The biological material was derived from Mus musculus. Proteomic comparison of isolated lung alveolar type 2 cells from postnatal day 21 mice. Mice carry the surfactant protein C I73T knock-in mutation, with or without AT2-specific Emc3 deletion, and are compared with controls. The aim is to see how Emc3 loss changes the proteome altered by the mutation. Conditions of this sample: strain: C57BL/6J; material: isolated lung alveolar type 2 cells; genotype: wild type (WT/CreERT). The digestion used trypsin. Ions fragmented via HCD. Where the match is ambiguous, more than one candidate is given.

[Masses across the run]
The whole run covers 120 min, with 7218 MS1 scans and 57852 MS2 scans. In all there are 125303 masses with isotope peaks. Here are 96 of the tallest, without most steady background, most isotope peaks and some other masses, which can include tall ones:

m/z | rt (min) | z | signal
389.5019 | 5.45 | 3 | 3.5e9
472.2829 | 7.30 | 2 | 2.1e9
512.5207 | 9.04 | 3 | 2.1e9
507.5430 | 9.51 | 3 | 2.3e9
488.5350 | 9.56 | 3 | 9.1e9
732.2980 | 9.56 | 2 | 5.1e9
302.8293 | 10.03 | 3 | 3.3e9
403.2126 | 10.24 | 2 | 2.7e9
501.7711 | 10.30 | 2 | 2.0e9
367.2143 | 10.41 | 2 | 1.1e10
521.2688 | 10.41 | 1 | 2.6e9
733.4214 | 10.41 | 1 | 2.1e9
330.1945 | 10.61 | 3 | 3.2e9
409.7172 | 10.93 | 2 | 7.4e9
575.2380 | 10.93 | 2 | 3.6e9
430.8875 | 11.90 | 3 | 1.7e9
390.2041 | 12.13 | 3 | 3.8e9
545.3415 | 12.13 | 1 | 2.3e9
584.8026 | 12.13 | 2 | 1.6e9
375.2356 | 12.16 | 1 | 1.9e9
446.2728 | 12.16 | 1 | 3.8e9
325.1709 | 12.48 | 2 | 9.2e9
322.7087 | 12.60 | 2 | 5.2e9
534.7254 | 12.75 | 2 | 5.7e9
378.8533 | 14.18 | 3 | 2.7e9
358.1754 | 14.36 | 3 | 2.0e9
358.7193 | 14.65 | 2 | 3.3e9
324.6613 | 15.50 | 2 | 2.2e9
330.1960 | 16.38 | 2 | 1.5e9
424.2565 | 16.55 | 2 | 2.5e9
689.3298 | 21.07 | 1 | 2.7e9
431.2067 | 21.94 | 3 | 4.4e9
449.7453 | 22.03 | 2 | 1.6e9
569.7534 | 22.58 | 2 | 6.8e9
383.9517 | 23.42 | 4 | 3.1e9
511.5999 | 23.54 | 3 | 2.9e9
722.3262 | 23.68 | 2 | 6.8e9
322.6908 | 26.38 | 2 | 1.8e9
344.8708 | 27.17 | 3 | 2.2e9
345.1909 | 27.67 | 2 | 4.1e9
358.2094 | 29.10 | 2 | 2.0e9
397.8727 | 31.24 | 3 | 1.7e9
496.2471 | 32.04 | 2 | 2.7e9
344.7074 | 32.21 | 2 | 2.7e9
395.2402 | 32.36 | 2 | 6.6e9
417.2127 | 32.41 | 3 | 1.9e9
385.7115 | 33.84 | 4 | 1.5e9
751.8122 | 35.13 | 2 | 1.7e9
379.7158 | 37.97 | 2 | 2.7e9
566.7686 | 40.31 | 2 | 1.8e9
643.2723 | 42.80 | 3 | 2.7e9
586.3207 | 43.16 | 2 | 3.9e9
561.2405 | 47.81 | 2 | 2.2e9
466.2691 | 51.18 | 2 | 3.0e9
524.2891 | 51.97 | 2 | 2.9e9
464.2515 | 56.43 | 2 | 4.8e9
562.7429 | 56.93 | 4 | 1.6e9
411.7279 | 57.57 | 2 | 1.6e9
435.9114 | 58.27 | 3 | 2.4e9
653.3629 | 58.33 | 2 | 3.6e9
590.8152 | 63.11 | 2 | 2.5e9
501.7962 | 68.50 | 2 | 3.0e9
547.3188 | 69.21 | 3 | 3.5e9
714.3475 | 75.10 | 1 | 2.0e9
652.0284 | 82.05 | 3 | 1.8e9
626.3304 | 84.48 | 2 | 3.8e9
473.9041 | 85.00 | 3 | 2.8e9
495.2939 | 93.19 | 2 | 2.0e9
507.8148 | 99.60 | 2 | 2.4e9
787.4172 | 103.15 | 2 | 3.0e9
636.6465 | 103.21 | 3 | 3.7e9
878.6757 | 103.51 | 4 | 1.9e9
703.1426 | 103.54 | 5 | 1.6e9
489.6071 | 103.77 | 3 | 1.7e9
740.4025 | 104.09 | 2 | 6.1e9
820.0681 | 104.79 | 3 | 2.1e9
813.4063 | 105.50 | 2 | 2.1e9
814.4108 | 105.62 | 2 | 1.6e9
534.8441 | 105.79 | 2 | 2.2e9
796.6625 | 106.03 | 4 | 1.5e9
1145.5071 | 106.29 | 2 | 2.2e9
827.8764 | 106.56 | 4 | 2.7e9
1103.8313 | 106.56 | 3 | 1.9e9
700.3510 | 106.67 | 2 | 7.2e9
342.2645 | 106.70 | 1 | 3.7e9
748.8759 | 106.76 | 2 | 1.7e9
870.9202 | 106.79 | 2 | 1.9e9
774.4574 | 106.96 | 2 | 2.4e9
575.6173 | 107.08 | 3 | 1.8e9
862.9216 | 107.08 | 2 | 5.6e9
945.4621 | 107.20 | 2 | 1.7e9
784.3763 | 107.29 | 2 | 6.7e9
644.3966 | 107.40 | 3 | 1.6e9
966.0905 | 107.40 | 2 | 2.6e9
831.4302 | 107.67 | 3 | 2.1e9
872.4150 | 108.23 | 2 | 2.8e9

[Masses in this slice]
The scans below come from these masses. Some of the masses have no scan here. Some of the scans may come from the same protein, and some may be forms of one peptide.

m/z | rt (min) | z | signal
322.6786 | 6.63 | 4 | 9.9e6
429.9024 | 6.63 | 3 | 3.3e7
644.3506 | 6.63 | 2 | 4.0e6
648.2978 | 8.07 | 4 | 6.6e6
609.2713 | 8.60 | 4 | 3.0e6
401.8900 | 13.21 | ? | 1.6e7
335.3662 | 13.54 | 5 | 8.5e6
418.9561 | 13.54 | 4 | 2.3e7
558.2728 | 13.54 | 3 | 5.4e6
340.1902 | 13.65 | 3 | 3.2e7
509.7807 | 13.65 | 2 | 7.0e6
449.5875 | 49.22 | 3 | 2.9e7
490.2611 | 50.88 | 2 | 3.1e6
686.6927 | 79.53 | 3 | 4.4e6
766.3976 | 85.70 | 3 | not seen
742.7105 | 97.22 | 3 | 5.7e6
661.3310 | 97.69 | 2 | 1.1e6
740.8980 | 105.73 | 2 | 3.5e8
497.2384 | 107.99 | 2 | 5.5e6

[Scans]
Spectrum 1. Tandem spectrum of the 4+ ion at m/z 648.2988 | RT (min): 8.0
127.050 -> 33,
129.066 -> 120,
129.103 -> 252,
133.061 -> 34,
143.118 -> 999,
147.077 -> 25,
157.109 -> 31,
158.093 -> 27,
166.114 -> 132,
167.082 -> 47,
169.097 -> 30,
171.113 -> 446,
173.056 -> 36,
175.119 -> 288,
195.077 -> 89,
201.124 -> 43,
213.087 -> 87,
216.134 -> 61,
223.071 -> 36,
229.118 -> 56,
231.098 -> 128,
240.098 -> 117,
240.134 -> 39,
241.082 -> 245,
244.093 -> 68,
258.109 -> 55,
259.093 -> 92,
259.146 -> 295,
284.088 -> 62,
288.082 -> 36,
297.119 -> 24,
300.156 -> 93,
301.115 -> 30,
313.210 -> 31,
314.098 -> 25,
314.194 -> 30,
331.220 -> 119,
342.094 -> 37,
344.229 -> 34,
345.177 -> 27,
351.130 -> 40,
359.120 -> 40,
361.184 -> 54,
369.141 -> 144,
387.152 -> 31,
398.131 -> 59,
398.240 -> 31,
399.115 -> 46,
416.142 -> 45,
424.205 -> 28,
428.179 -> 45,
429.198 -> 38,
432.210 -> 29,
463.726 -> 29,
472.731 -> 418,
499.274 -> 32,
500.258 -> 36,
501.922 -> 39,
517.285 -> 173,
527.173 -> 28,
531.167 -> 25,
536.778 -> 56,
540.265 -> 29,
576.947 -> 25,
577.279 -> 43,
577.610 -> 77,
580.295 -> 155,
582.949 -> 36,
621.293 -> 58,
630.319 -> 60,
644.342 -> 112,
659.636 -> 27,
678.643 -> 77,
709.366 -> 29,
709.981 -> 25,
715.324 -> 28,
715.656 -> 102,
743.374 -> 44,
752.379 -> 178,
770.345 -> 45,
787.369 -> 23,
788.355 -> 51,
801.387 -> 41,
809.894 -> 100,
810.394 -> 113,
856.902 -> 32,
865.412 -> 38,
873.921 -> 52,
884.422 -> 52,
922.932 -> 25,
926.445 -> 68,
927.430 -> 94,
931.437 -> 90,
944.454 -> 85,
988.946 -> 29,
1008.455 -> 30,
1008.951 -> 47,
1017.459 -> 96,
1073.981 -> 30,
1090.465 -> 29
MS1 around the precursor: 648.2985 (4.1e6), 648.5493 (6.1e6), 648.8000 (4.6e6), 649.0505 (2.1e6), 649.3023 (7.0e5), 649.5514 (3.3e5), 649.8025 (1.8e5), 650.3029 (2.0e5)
Proposed peptide: AVEEQGDDQDSEKSKPAGSDGERR
P(correct): 0.99
Next best: none
Identified fragments: 175.119 (y1) | 331.220 (y2) | 166.114 (y2^2) | 517.285 (y4) | 259.146 (y4^2) | 424.205 (y8^2) | 944.454 (y9) | 472.731 (y9^2) | 536.778 (y10^2) | 580.295 (y11^2) | 644.342 (y12^2) | 752.379 (y14^2) | 501.922 (y14^3) | 809.894 (y15^2) | 540.265 (y15^3) | 873.921 (y16^2) | 582.949 (y16^3) | 931.437 (y17^2) | 621.293 (y17^3) | 988.946 (y18^2) | 659.636 (y18^3) | 1017.459 (y19^2) | 678.643 (y19^3) | 171.113 (b2) | 300.156 (b3) | 429.198 (b4) | 157.109 (y1-18) | 158.093 (y1-17) | 313.210 (y2-18) | 314.194 (y2-17) | 499.274 (y4-18) | 500.258 (y4-17) | 926.445 (y9-18) | 927.430 (y9-17) | 463.726 (y9-18^2) | 743.374 (y14-18^2) | 801.387 (y15-17^2) | 865.412 (y16-17^2) | 1008.455 (y19-18^2) | 1008.951 (y19-17^2) | 143.118 (a2) | 129.066 (internal AG) | 169.097 (internal PA) | 173.056 (internal GD) | 201.124 (internal VE-28) | 216.134 (internal KS) | 229.118 (internal VE) | 231.098 (internal EE-28) | 240.098 (internal EQ-18) | 241.082 (internal EE-18) | 244.093 (internal DQ) | 258.109 (internal EQ) | 259.093 (internal EE) | 288.082 (internal GDD) | 301.115 (internal QGD) | 344.229 (internal KSK) | 345.177 (internal SEK) | 359.120 (internal DDQ) | 369.141 (internal EEQ-18) | 387.152 (internal EEQ) | 416.142 (internal QGDD) | 428.179 (internal PAGSD) | 432.210 (internal SEKS) | 810.394 (y15^2 isotope)

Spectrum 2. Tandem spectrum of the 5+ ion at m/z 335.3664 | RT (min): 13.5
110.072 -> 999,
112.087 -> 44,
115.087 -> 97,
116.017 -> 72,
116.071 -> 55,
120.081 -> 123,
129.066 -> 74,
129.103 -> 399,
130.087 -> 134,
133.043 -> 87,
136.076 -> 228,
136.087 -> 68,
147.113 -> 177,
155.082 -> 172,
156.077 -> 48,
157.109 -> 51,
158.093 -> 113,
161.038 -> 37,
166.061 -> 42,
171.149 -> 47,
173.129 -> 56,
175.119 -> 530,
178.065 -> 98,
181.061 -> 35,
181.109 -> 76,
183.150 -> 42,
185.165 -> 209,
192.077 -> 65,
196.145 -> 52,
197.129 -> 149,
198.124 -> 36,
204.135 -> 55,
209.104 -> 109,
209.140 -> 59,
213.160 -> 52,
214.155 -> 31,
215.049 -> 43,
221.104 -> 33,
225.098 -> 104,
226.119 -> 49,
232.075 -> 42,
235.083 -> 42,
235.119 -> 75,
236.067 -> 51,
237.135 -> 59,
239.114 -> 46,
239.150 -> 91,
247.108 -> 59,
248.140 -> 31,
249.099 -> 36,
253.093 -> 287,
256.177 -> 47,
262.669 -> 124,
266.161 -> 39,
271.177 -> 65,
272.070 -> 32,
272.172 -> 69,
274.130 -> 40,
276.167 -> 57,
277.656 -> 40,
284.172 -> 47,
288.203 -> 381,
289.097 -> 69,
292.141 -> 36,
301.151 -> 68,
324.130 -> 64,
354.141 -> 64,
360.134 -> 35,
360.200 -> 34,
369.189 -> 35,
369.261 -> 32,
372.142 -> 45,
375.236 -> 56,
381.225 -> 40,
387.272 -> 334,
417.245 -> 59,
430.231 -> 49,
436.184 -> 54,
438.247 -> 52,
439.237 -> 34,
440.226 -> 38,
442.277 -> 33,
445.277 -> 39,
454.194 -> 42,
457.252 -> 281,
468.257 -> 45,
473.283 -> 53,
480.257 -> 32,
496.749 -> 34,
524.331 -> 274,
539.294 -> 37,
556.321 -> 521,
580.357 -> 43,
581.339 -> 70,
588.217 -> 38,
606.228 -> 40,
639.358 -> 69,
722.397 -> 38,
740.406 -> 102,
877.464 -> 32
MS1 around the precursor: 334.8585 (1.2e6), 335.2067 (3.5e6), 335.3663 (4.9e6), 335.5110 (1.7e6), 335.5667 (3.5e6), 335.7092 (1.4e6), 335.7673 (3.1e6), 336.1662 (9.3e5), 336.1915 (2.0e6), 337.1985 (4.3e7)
Proposed peptide: AC(cam)QIAHDHTDHVIR
P(correct): 0.99
Next best: none
Identified fragments: 175.119 (y1) | 288.203 (y2) | 387.272 (y3) | 524.331 (y4) | 262.669 (y4^2) | 639.358 (y5) | 740.406 (y6) | 877.464 (y7) | 439.237 (y7^2) | 496.749 (y8^2) | 232.075 (b2) | 360.134 (b3) | 157.109 (y1-18) | 158.093 (y1-17) | 271.177 (y2-17) | 369.261 (y3-18) | 722.397 (y6-18) | 430.231 (y7-18^2) | 324.130 (internal AHD) | 354.141 (internal DHT) | 110.072 (imm(H)) | 112.087 (imm(R-17)) | 133.043 (imm(C(cam)))

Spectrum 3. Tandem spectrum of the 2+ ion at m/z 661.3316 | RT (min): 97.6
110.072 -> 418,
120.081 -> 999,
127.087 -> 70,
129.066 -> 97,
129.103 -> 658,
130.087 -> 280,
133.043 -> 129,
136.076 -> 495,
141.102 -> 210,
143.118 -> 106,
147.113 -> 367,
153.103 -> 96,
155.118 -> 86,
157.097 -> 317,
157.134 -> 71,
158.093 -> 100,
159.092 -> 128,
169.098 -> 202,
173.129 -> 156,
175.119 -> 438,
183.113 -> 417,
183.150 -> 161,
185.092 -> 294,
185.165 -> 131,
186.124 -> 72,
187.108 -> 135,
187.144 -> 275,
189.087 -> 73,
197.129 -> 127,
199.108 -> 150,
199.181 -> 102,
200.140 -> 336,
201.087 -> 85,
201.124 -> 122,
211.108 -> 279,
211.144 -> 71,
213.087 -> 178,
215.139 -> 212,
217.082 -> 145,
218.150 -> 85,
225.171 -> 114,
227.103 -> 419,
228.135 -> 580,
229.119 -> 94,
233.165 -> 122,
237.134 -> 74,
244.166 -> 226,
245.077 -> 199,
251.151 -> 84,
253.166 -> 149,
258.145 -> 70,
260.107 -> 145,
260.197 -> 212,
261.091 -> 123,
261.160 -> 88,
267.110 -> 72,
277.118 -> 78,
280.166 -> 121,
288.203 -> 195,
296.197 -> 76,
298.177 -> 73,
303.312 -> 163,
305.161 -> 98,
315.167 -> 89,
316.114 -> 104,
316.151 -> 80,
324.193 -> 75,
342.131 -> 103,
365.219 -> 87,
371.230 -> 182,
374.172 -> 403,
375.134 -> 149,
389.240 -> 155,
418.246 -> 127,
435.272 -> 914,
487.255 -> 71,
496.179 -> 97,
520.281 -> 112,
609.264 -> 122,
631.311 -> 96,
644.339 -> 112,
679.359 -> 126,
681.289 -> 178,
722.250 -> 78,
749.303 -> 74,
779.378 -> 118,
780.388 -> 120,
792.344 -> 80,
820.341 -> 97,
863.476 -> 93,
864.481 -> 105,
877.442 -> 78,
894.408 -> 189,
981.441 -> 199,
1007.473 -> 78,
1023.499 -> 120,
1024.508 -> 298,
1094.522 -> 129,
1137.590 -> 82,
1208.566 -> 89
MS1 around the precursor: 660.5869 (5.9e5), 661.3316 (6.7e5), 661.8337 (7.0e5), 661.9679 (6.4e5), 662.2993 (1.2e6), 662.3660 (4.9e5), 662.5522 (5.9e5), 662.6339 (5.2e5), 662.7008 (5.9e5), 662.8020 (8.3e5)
Proposed peptide: INLSDMQMEIK
P(correct): 0.99
Next best: none
Identified fragments: 147.113 (y1) | 260.197 (y2) | 389.240 (y3) | 520.281 (y4) | 779.378 (y6) | 894.408 (y7) | 981.441 (y8) | 1094.522 (y9) | 1208.566 (y10) | 228.135 (b2) | 129.103 (y1-18) | 130.087 (y1-17) | 371.230 (y3-18) | 631.311 (y5-17) | 211.108 (b2-17) | 324.193 (b3-17) | 200.140 (a2)

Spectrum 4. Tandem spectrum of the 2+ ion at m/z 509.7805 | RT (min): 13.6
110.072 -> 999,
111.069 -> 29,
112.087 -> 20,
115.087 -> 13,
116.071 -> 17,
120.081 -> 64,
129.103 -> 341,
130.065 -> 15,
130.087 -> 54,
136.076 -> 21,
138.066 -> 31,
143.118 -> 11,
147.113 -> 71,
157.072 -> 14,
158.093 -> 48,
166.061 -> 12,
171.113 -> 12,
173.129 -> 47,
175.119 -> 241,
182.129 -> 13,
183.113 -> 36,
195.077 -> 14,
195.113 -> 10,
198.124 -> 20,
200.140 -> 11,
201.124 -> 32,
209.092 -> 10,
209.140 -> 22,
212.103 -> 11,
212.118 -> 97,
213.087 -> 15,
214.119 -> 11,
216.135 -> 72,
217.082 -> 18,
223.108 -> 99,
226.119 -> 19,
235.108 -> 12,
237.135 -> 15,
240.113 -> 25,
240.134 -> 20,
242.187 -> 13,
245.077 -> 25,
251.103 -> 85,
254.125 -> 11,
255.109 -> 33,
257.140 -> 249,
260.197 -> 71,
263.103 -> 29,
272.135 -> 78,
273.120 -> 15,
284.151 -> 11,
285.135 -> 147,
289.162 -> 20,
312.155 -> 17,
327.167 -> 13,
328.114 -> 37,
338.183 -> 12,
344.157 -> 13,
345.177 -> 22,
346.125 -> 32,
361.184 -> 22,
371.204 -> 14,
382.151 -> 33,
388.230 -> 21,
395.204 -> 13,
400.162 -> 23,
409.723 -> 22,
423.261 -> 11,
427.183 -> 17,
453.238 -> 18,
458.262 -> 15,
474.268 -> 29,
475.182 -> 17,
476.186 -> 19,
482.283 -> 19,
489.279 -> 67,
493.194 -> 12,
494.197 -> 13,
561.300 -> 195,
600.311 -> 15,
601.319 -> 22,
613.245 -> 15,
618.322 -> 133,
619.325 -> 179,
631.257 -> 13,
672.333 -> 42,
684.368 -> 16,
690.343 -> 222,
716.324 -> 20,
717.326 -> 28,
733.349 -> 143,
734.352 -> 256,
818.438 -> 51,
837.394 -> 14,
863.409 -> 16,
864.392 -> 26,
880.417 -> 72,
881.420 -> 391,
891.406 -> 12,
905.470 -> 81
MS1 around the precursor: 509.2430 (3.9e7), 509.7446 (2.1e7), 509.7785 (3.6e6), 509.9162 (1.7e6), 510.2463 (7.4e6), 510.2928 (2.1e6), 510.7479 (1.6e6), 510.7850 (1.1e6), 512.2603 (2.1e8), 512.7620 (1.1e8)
Proposed peptide: ISKESLADR
P(correct): 0.99
Next best: none
Identified fragments: 175.119 (y1) | 361.184 (y3) | 474.268 (y4) | 561.300 (y5) | 690.343 (y6) | 818.438 (y7) | 409.723 (y7^2) | 905.470 (y8) | 453.238 (y8^2) | 201.124 (b2) | 458.262 (b4) | 158.093 (y1-17) | 272.135 (y2-18) | 273.120 (y2-17) | 344.157 (y3-17) | 672.333 (y6-18) | 183.113 (b2-18) | 173.129 (a2) | 327.167 (internal SKE-18) | 345.177 (internal SKE) | 112.087 (imm(R-17))
Likely interfering peptide: HFDETVNR/2 at m/z 509.24, with 285.135 (b2) | 289.162 (y2) | 388.230 (y3) | 400.162 (b3) | 489.279 (y4) | 618.322 (y5) | 733.349 (y6) | 880.417 (y7)

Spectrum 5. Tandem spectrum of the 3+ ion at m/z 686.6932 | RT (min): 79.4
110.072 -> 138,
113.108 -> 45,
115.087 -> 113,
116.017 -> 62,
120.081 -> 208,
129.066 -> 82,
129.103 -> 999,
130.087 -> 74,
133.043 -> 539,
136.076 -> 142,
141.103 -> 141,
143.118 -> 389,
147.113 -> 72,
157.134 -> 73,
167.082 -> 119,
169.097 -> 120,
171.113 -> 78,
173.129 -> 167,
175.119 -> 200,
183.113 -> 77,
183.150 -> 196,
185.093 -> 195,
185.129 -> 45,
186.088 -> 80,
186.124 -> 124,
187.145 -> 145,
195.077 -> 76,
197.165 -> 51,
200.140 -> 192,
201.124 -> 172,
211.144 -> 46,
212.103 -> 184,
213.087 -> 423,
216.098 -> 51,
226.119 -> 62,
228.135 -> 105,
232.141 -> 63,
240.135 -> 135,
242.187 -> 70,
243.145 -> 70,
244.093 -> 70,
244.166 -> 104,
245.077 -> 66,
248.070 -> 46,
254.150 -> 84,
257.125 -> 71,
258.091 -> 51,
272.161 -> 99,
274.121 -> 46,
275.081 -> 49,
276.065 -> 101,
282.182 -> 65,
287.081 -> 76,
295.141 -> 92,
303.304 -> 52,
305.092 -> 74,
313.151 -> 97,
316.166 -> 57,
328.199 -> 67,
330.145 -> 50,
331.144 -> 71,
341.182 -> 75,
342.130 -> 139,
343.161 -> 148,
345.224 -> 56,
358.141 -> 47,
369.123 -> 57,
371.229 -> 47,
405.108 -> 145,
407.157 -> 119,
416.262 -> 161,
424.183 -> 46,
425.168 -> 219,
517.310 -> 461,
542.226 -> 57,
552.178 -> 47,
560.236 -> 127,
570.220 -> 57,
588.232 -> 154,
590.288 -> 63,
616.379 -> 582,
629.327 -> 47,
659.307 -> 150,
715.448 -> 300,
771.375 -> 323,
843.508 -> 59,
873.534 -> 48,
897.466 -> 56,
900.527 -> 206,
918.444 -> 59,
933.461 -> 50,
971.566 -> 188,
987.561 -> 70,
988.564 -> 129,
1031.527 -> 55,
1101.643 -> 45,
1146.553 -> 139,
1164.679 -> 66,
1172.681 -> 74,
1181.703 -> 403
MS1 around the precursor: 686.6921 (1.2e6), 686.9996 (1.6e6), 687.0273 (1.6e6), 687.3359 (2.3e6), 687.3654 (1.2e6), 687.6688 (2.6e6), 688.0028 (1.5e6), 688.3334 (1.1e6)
Proposed peptide: GLC(cam)GSC(cam)NKPIAGQVVTALGR
P(correct): 0.99
Next best: none
Identified fragments: 175.119 (y1) | 232.141 (y2) | 345.224 (y3) | 416.262 (y4) | 517.310 (y5) | 616.379 (y6) | 715.448 (y7) | 843.508 (y8) | 900.527 (y9) | 971.566 (y10) | 1181.703 (y12) | 171.113 (b2) | 331.144 (b3) | 771.375 (b15^2) | 328.199 (y3-17) | 1164.679 (y12-17) | 143.118 (a2) | 254.150 (internal VTA-18) | 257.125 (internal AGQ) | 272.161 (internal VTA) | 282.182 (internal PIA) | 287.081 (internal C(cam)GS-18) | 305.092 (internal C(cam)GS) | 371.229 (internal VVTA) | 133.043 (imm(C(cam)))

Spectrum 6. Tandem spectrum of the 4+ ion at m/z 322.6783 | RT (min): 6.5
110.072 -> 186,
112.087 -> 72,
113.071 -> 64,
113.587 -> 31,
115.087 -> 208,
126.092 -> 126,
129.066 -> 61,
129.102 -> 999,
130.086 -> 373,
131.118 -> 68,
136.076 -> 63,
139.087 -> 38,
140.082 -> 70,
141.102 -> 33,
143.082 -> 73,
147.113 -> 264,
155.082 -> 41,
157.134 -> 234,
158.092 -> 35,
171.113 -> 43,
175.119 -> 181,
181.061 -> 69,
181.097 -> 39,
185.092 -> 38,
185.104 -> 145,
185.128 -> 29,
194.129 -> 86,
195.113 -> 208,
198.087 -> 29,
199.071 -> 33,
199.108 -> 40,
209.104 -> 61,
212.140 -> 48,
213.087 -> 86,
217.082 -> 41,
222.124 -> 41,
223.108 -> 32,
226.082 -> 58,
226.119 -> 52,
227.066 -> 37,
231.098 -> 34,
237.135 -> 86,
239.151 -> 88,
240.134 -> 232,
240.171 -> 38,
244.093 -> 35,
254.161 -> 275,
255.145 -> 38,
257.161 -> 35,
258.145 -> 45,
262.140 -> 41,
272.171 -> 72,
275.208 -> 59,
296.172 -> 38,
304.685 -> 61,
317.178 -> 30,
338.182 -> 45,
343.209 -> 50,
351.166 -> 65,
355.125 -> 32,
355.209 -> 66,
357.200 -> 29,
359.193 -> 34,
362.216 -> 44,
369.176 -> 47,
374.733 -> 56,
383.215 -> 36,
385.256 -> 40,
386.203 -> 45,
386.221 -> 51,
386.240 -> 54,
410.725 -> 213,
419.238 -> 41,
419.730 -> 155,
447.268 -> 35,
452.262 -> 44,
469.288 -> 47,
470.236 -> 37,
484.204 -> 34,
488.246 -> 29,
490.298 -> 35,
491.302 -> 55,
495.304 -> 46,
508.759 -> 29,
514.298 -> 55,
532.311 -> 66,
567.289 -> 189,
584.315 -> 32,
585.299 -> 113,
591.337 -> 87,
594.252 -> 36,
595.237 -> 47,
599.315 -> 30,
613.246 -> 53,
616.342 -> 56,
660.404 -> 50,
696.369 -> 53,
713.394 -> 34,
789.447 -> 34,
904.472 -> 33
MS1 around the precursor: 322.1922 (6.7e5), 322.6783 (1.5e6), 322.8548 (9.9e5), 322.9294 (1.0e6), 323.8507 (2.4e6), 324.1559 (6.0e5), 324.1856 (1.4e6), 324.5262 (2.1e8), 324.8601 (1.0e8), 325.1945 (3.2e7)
Proposed peptide: AALQDEKEQKK
P(correct): 0.99
Next best: none
Identified fragments: 147.113 (y1) | 275.208 (y2) | 532.311 (y4) | 660.404 (y5) | 789.447 (y6) | 904.472 (y7) | 143.082 (b2) | 129.102 (y1-18) | 130.086 (y1-17) | 385.256 (y3-18) | 386.240 (y3-17) | 514.298 (y4-18) | 258.145 (y4-17^2) | 386.221 (y6-18^2) | 115.087 (a2)

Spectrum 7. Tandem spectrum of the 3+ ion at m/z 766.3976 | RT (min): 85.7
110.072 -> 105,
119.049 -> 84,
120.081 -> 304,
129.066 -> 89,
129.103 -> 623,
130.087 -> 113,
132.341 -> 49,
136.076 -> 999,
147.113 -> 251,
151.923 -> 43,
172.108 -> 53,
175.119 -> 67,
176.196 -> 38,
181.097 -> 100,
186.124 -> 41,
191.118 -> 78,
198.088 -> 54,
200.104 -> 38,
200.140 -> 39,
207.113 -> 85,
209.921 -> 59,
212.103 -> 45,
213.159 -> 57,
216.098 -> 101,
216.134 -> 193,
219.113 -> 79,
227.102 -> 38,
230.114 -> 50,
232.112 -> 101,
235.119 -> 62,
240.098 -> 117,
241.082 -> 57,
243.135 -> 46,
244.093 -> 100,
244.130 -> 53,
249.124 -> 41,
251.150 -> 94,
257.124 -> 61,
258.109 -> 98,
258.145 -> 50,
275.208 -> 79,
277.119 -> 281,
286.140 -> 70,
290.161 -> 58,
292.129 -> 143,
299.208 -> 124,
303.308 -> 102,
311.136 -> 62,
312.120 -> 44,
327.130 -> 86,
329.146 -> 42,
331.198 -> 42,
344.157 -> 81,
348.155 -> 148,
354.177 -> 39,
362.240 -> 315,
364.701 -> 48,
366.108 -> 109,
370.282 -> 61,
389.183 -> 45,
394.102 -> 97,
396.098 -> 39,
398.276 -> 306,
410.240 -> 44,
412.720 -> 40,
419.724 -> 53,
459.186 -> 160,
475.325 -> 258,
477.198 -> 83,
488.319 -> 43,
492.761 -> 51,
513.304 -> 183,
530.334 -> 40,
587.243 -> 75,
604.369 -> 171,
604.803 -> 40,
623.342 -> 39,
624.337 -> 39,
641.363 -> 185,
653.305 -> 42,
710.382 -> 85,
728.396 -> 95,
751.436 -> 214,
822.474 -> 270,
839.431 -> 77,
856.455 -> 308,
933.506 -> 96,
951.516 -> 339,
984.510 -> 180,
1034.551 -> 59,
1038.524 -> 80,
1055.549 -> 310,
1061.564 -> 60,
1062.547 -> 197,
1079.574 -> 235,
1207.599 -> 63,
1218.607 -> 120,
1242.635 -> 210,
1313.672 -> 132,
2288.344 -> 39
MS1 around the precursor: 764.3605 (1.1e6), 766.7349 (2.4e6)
Proposed peptide: KGIVDQSQQAYQEAFEISKK
P(correct): 0.99
Next best: none
Identified fragments: 147.113 (y1) | 275.208 (y2) | 362.240 (y3) | 475.325 (y4) | 604.369 (y5) | 751.436 (y6) | 822.474 (y7) | 951.516 (y8) | 1079.574 (y9) | 1242.635 (y10) | 1313.672 (y11) | 186.124 (b2) | 299.208 (b3) | 398.276 (b4) | 513.304 (b5) | 641.363 (b6) | 728.396 (b7) | 364.701 (b7^2) | 856.455 (b8) | 984.510 (b9) | 492.761 (b9^2) | 1055.549 (b10) | 1218.607 (b11) | 129.103 (y1-18) | 130.087 (y1-17) | 933.506 (y8-18) | 1061.564 (y9-18) | 1062.547 (y9-17) | 624.337 (b6-17) | 710.382 (b7-18) | 839.431 (b8-17) | 419.724 (b8-18^2) | 1038.524 (b10-17) | 370.282 (a4) | 172.108 (internal QA-28) | 191.118 (internal AF-28) | 198.088 (internal QS-18) | 200.104 (internal QA) | 213.159 (internal IV) | 216.098 (internal QS) | 216.134 (internal SK) | 219.113 (internal AF) | 230.114 (internal QE-28) | 240.098 (internal QE-18) | 243.135 (internal EI) | 244.093 (internal DQ) | 249.124 (internal FE-28) | 257.124 (internal QQ) | 258.109 (internal QE) | 277.119 (internal FE) | 292.129 (internal YQ) | 311.136 (internal QEA-18) | 329.146 (internal QEA) | 344.157 (internal QSQ) | 348.155 (internal EAF) | 459.186 (internal DQSQ) | 477.198 (internal EAFE) | 120.081 (imm(F)) | 136.076 (imm(Y))

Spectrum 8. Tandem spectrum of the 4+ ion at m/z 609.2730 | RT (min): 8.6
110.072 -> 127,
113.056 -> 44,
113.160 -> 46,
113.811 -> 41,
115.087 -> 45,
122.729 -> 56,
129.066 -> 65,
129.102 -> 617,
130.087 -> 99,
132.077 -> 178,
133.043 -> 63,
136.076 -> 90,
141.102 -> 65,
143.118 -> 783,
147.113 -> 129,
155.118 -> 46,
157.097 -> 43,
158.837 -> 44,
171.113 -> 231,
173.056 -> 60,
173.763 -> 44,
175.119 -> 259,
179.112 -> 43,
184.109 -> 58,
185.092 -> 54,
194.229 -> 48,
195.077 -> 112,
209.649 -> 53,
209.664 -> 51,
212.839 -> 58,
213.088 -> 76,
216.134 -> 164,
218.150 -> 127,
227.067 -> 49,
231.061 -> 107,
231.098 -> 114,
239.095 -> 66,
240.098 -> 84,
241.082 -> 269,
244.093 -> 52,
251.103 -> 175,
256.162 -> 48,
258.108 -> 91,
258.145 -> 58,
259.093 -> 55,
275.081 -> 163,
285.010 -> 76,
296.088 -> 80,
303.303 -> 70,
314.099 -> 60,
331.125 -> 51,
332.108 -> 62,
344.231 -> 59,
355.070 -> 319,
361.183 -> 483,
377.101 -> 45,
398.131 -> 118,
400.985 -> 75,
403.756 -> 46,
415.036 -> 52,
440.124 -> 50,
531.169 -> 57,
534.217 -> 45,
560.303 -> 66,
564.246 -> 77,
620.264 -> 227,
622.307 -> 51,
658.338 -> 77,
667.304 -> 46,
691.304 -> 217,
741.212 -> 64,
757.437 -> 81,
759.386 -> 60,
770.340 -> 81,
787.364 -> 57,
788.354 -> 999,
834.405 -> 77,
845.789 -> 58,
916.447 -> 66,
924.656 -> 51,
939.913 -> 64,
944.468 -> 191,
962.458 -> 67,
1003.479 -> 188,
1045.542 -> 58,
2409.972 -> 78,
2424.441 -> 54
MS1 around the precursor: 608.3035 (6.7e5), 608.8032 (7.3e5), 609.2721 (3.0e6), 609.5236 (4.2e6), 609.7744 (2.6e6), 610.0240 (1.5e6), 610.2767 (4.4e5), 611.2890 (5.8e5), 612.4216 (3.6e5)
Against scan 1, the neutral mass is about 156.10 Da lighter. The peaks in common include that scan's b2 and y1. Shifted by that mass: that scan's y4 to 361.183 (y3 here), y9 to 788.354 (y8 here).
Proposed peptide: AVEEQGDDQDSEKSKPAGSDGER
P(correct): 0.90
Next best: none
Identified fragments: 175.119 (y1) | 361.183 (y3) | 620.264 (y6) | 691.304 (y7) | 788.354 (y8) | 916.447 (y9) | 1003.479 (y10) | 171.113 (b2) | 770.340 (y8-18) | 787.364 (y15-17^2) | 143.118 (a2) | 314.099 (internal DSE-18) | 331.125 (internal QDS) | 332.108 (internal DSE) | 344.231 (internal KSK)

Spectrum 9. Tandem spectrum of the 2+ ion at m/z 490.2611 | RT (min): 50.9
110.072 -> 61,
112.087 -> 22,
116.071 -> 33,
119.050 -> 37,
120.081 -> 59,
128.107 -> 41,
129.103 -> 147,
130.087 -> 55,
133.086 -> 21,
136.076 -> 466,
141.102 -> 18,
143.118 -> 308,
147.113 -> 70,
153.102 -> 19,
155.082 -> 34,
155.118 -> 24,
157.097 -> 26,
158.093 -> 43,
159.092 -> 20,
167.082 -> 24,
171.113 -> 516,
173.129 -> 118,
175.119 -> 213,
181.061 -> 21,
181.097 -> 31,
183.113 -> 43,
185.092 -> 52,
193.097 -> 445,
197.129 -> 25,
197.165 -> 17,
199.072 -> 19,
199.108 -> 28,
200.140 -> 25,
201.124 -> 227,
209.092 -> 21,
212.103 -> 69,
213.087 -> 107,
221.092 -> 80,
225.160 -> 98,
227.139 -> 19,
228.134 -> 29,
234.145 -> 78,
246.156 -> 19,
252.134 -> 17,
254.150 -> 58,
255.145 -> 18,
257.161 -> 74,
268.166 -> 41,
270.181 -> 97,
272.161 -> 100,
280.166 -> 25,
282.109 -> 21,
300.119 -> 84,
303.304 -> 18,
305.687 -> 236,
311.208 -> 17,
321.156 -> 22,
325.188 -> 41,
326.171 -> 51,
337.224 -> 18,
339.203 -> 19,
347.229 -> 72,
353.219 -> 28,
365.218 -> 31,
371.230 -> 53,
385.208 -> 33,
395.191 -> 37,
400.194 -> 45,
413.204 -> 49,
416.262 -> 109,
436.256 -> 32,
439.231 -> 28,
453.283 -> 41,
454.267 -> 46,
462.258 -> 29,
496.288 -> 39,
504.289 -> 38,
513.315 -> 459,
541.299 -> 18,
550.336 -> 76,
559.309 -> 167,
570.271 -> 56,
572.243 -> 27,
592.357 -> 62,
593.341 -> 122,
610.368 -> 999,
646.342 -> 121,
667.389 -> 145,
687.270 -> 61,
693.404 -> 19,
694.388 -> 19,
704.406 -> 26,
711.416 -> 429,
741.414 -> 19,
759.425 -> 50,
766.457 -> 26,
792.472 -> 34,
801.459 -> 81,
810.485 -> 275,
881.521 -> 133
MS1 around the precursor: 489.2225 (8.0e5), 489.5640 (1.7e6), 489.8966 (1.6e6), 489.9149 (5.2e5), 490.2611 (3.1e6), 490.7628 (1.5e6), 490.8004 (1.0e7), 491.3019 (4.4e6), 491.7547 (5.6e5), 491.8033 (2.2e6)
Proposed peptide: GYLSPDLSK
P(correct): 0.99
Next best: none
Identified fragments: 147.113 (y1) | 234.145 (y2) | 347.229 (y3) | 462.258 (y4) | 559.309 (y5) | 646.342 (y6) | 759.425 (y7) | 221.092 (b2) | 129.103 (y1-18) | 130.087 (y1-17) | 541.299 (y5-18) | 741.414 (y7-18) | 193.097 (a2) | 136.076 (imm(Y))

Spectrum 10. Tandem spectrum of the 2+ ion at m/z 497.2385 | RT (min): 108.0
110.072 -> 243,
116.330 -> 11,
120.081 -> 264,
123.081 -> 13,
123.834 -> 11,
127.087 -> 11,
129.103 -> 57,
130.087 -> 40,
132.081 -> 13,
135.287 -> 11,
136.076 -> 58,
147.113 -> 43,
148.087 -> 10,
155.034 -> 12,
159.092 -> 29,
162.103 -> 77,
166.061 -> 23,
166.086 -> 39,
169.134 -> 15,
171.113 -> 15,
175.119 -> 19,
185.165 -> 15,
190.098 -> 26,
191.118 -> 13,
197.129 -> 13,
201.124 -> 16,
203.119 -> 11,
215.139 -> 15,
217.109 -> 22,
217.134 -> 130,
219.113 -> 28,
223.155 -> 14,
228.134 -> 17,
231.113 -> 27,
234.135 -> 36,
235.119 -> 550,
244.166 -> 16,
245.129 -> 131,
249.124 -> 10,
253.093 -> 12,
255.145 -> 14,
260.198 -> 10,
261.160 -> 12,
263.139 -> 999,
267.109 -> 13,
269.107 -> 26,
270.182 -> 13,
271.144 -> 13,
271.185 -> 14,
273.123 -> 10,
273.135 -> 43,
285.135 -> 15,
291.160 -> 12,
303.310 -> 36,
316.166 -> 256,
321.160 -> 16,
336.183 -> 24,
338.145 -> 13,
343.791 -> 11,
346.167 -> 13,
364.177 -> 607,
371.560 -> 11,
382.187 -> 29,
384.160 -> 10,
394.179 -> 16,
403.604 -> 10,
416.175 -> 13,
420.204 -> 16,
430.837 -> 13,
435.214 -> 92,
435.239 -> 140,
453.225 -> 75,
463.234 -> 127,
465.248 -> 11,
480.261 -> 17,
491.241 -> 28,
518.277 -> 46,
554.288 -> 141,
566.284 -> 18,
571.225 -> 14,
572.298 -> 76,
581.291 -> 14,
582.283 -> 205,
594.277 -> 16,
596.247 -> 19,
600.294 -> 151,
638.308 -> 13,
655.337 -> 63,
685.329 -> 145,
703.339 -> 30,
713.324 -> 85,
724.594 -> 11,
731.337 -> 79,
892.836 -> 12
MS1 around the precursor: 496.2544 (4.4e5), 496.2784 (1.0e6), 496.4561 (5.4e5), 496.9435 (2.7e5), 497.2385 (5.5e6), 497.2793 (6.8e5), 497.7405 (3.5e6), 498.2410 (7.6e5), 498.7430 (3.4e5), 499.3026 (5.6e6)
Proposed peptide: HPFAFMPF
P(correct): 0.99
Next best: none
Identified fragments: 166.086 (y1) | 263.139 (y2) | 394.179 (y3) | 235.119 (b2) | 382.187 (b3) | 453.225 (b4) | 600.294 (b5) | 731.337 (b6) | 245.129 (y2-18) | 217.109 (b2-18) | 364.177 (b3-18) | 435.214 (b4-18) | 582.283 (b5-18) | 713.324 (b6-18) | 572.298 (a5) | 703.339 (a6) | 191.118 (internal FA-28) | 219.113 (internal FA) | 316.166 (internal PFA) | 463.234 (internal PFAF) | 594.277 (internal PFAFM) | 110.072 (imm(H)) | 120.081 (imm(F))

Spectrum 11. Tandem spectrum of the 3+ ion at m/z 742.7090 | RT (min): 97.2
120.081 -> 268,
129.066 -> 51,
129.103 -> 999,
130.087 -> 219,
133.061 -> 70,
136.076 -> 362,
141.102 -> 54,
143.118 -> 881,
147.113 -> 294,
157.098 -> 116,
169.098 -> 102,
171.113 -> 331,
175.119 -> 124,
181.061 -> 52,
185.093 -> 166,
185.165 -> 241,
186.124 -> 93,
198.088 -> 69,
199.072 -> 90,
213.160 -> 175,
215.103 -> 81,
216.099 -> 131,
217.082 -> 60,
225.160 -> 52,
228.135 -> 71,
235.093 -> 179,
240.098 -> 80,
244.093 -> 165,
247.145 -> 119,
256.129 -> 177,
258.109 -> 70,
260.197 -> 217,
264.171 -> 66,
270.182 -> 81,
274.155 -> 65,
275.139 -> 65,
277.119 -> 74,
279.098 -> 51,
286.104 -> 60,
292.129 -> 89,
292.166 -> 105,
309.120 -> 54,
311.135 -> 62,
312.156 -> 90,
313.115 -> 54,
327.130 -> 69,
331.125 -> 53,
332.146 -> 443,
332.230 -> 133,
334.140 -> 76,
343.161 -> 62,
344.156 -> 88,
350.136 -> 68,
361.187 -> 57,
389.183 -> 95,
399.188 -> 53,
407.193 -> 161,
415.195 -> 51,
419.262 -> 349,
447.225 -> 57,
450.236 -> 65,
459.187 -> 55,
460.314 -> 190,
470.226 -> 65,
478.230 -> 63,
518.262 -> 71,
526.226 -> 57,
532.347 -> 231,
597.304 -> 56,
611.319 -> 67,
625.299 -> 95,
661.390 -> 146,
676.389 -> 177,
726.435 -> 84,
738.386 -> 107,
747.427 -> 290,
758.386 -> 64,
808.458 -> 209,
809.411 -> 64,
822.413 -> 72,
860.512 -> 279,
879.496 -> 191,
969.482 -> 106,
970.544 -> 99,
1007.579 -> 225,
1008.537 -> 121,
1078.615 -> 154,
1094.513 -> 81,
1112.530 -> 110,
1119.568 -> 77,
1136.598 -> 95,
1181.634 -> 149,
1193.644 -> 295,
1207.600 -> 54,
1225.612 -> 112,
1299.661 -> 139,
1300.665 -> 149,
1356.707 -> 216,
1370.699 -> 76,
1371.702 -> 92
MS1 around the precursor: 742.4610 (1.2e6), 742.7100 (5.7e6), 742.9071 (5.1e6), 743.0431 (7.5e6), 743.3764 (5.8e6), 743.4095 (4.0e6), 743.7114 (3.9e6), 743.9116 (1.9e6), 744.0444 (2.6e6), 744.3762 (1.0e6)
Proposed peptide: GIVDQSQQAYQEAFEISK(cam)K
P(correct): 0.90
Next best: none
Identified fragments: 147.113 (y1) | 332.230 (y2) | 419.262 (y3) | 532.347 (y4) | 661.390 (y5) | 808.458 (y6) | 879.496 (y7) | 1008.537 (y8) | 1136.598 (y9) | 1299.661 (y10) | 1370.699 (y11) | 171.113 (b2) | 270.182 (b3) | 129.103 (y1-18) | 130.087 (y1-17) | 1119.568 (y9-17) | 143.118 (a2) | 313.115 (internal DQS-18) | 331.125 (internal DQS) | 343.161 (internal VDQ) | 344.156 (internal QSQ) | 415.195 (internal SQQA) | 459.187 (internal DQSQ) | 120.081 (imm(F)) | 136.076 (imm(Y)) | 1300.665 (y10 isotope) | 1371.702 (y11 isotope)

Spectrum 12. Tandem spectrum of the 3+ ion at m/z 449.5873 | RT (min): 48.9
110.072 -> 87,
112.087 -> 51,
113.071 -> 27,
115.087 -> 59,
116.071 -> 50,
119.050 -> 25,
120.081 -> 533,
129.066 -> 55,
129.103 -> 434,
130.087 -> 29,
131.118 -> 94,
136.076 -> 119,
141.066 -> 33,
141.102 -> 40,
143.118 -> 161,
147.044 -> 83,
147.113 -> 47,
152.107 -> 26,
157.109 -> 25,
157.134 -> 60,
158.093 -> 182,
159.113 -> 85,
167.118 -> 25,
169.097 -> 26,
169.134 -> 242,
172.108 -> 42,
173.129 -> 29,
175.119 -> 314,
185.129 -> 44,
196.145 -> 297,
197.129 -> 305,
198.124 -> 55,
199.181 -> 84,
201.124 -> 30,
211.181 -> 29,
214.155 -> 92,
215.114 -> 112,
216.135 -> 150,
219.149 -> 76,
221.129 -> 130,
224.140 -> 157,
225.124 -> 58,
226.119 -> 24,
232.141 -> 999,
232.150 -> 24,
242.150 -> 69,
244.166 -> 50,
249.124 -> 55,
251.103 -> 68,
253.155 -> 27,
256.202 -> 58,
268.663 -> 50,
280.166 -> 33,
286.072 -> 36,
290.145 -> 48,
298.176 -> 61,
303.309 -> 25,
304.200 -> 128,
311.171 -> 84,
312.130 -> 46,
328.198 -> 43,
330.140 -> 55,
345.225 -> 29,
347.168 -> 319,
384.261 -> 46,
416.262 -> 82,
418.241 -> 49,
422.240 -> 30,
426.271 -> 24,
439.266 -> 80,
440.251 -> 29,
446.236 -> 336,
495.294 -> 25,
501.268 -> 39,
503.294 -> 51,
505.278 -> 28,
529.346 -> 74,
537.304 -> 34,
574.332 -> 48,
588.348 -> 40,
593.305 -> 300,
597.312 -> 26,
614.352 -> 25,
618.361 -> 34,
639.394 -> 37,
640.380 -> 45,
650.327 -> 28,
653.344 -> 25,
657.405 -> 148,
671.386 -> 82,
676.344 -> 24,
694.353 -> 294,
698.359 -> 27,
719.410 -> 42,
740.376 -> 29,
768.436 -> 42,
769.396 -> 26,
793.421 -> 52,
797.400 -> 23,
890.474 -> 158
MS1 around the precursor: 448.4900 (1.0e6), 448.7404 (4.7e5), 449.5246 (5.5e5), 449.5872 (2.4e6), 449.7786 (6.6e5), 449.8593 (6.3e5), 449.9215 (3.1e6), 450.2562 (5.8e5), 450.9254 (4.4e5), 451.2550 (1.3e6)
Proposed peptide: QLSKPVTFVDGR
P(correct): 0.99
Next best: none
Identified fragments: 175.119 (y1) | 232.141 (y2) | 347.168 (y3) | 446.236 (y4) | 593.305 (y5) | 694.353 (y6) | 793.421 (y7) | 890.474 (y8) | 242.150 (b2) | 157.109 (y1-18) | 158.093 (y1-17) | 215.114 (y2-17) | 330.140 (y3-17) | 676.344 (y6-18) | 224.140 (b2-18) | 225.124 (b2-17) | 311.171 (b3-18) | 439.266 (b4-18) | 440.251 (b4-17) | 537.304 (b5-17) | 268.663 (b5-18^2) | 214.155 (a2) | 169.134 (internal PV-28) | 173.129 (internal LS-28) | 197.129 (internal PV) | 198.124 (internal SK-18) | 201.124 (internal LS) | 216.135 (internal SK) | 221.129 (internal TF-28) | 249.124 (internal TF) | 280.166 (internal PVT-18) | 298.176 (internal PVT) | 426.271 (internal LSKP) | 112.087 (imm(R-17)) | 120.081 (imm(F))

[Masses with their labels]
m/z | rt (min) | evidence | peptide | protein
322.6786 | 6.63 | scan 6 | AALQDEKEQKK | Cyp4b1
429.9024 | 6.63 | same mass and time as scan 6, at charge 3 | AALQDEKEQKK | Cyp4b1
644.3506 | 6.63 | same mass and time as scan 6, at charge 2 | AALQDEKEQKK | Cyp4b1
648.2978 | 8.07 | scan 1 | AVEEQGDDQDSEKSKPAGSDGERR | Hnrnpul2
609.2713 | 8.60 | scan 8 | AVEEQGDDQDSEKSKPAGSDGER | Hnrnpul2
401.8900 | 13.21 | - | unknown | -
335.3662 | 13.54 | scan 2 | AC(cam)QIAHDHTDHVIR | Cyp4b1
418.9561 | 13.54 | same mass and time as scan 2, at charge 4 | AC(cam)QIAHDHTDHVIR | Cyp4b1
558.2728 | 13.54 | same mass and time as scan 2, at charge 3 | AC(cam)QIAHDHTDHVIR | Cyp4b1
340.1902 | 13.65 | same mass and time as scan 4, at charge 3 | ISKESLADR | Hnrnpul2
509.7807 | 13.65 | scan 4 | ISKESLADR | Hnrnpul2
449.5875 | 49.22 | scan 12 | QLSKPVTFVDGR | Cyp4b1
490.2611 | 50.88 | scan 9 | GYLSPDLSK | Araf (or a close relative)
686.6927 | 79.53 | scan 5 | GLC(cam)GSC(cam)NKPIAGQVVTALGR | Tgfb1i1
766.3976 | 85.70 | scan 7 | KGIVDQSQQAYQEAFEISKK | Ywhaz
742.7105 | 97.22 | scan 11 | GIVDQSQQAYQEAFEISK(cam)K | Ywhaz
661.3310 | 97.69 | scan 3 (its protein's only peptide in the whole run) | INLSDMQMEIK | Sec22a (rests on one peptide)
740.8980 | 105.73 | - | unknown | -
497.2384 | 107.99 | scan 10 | HPFAFMPF | Cyp4b1

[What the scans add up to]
- Scans 1, 4 and 8: 3 peptides of Heterogeneous nuclear ribonucleoprotein U-like protein 2 (Hnrnpul2, Q00PI9). These scans cover residues 173-196 and 387-395 of its 745 residues.
- Scans 2, 6, 10 and 12: 4 peptides of Cytochrome P450 4B1 (Cyp4b1, Q64462). These scans cover residues 249-262, 266-276, 386-397 and 439-446 of its 511 residues.
- Scans 7 and 11: 2 peptides of 14-3-3 protein zeta/delta (Ywhaz, P63101). These scans cover residues 139-158 of its 245 residues.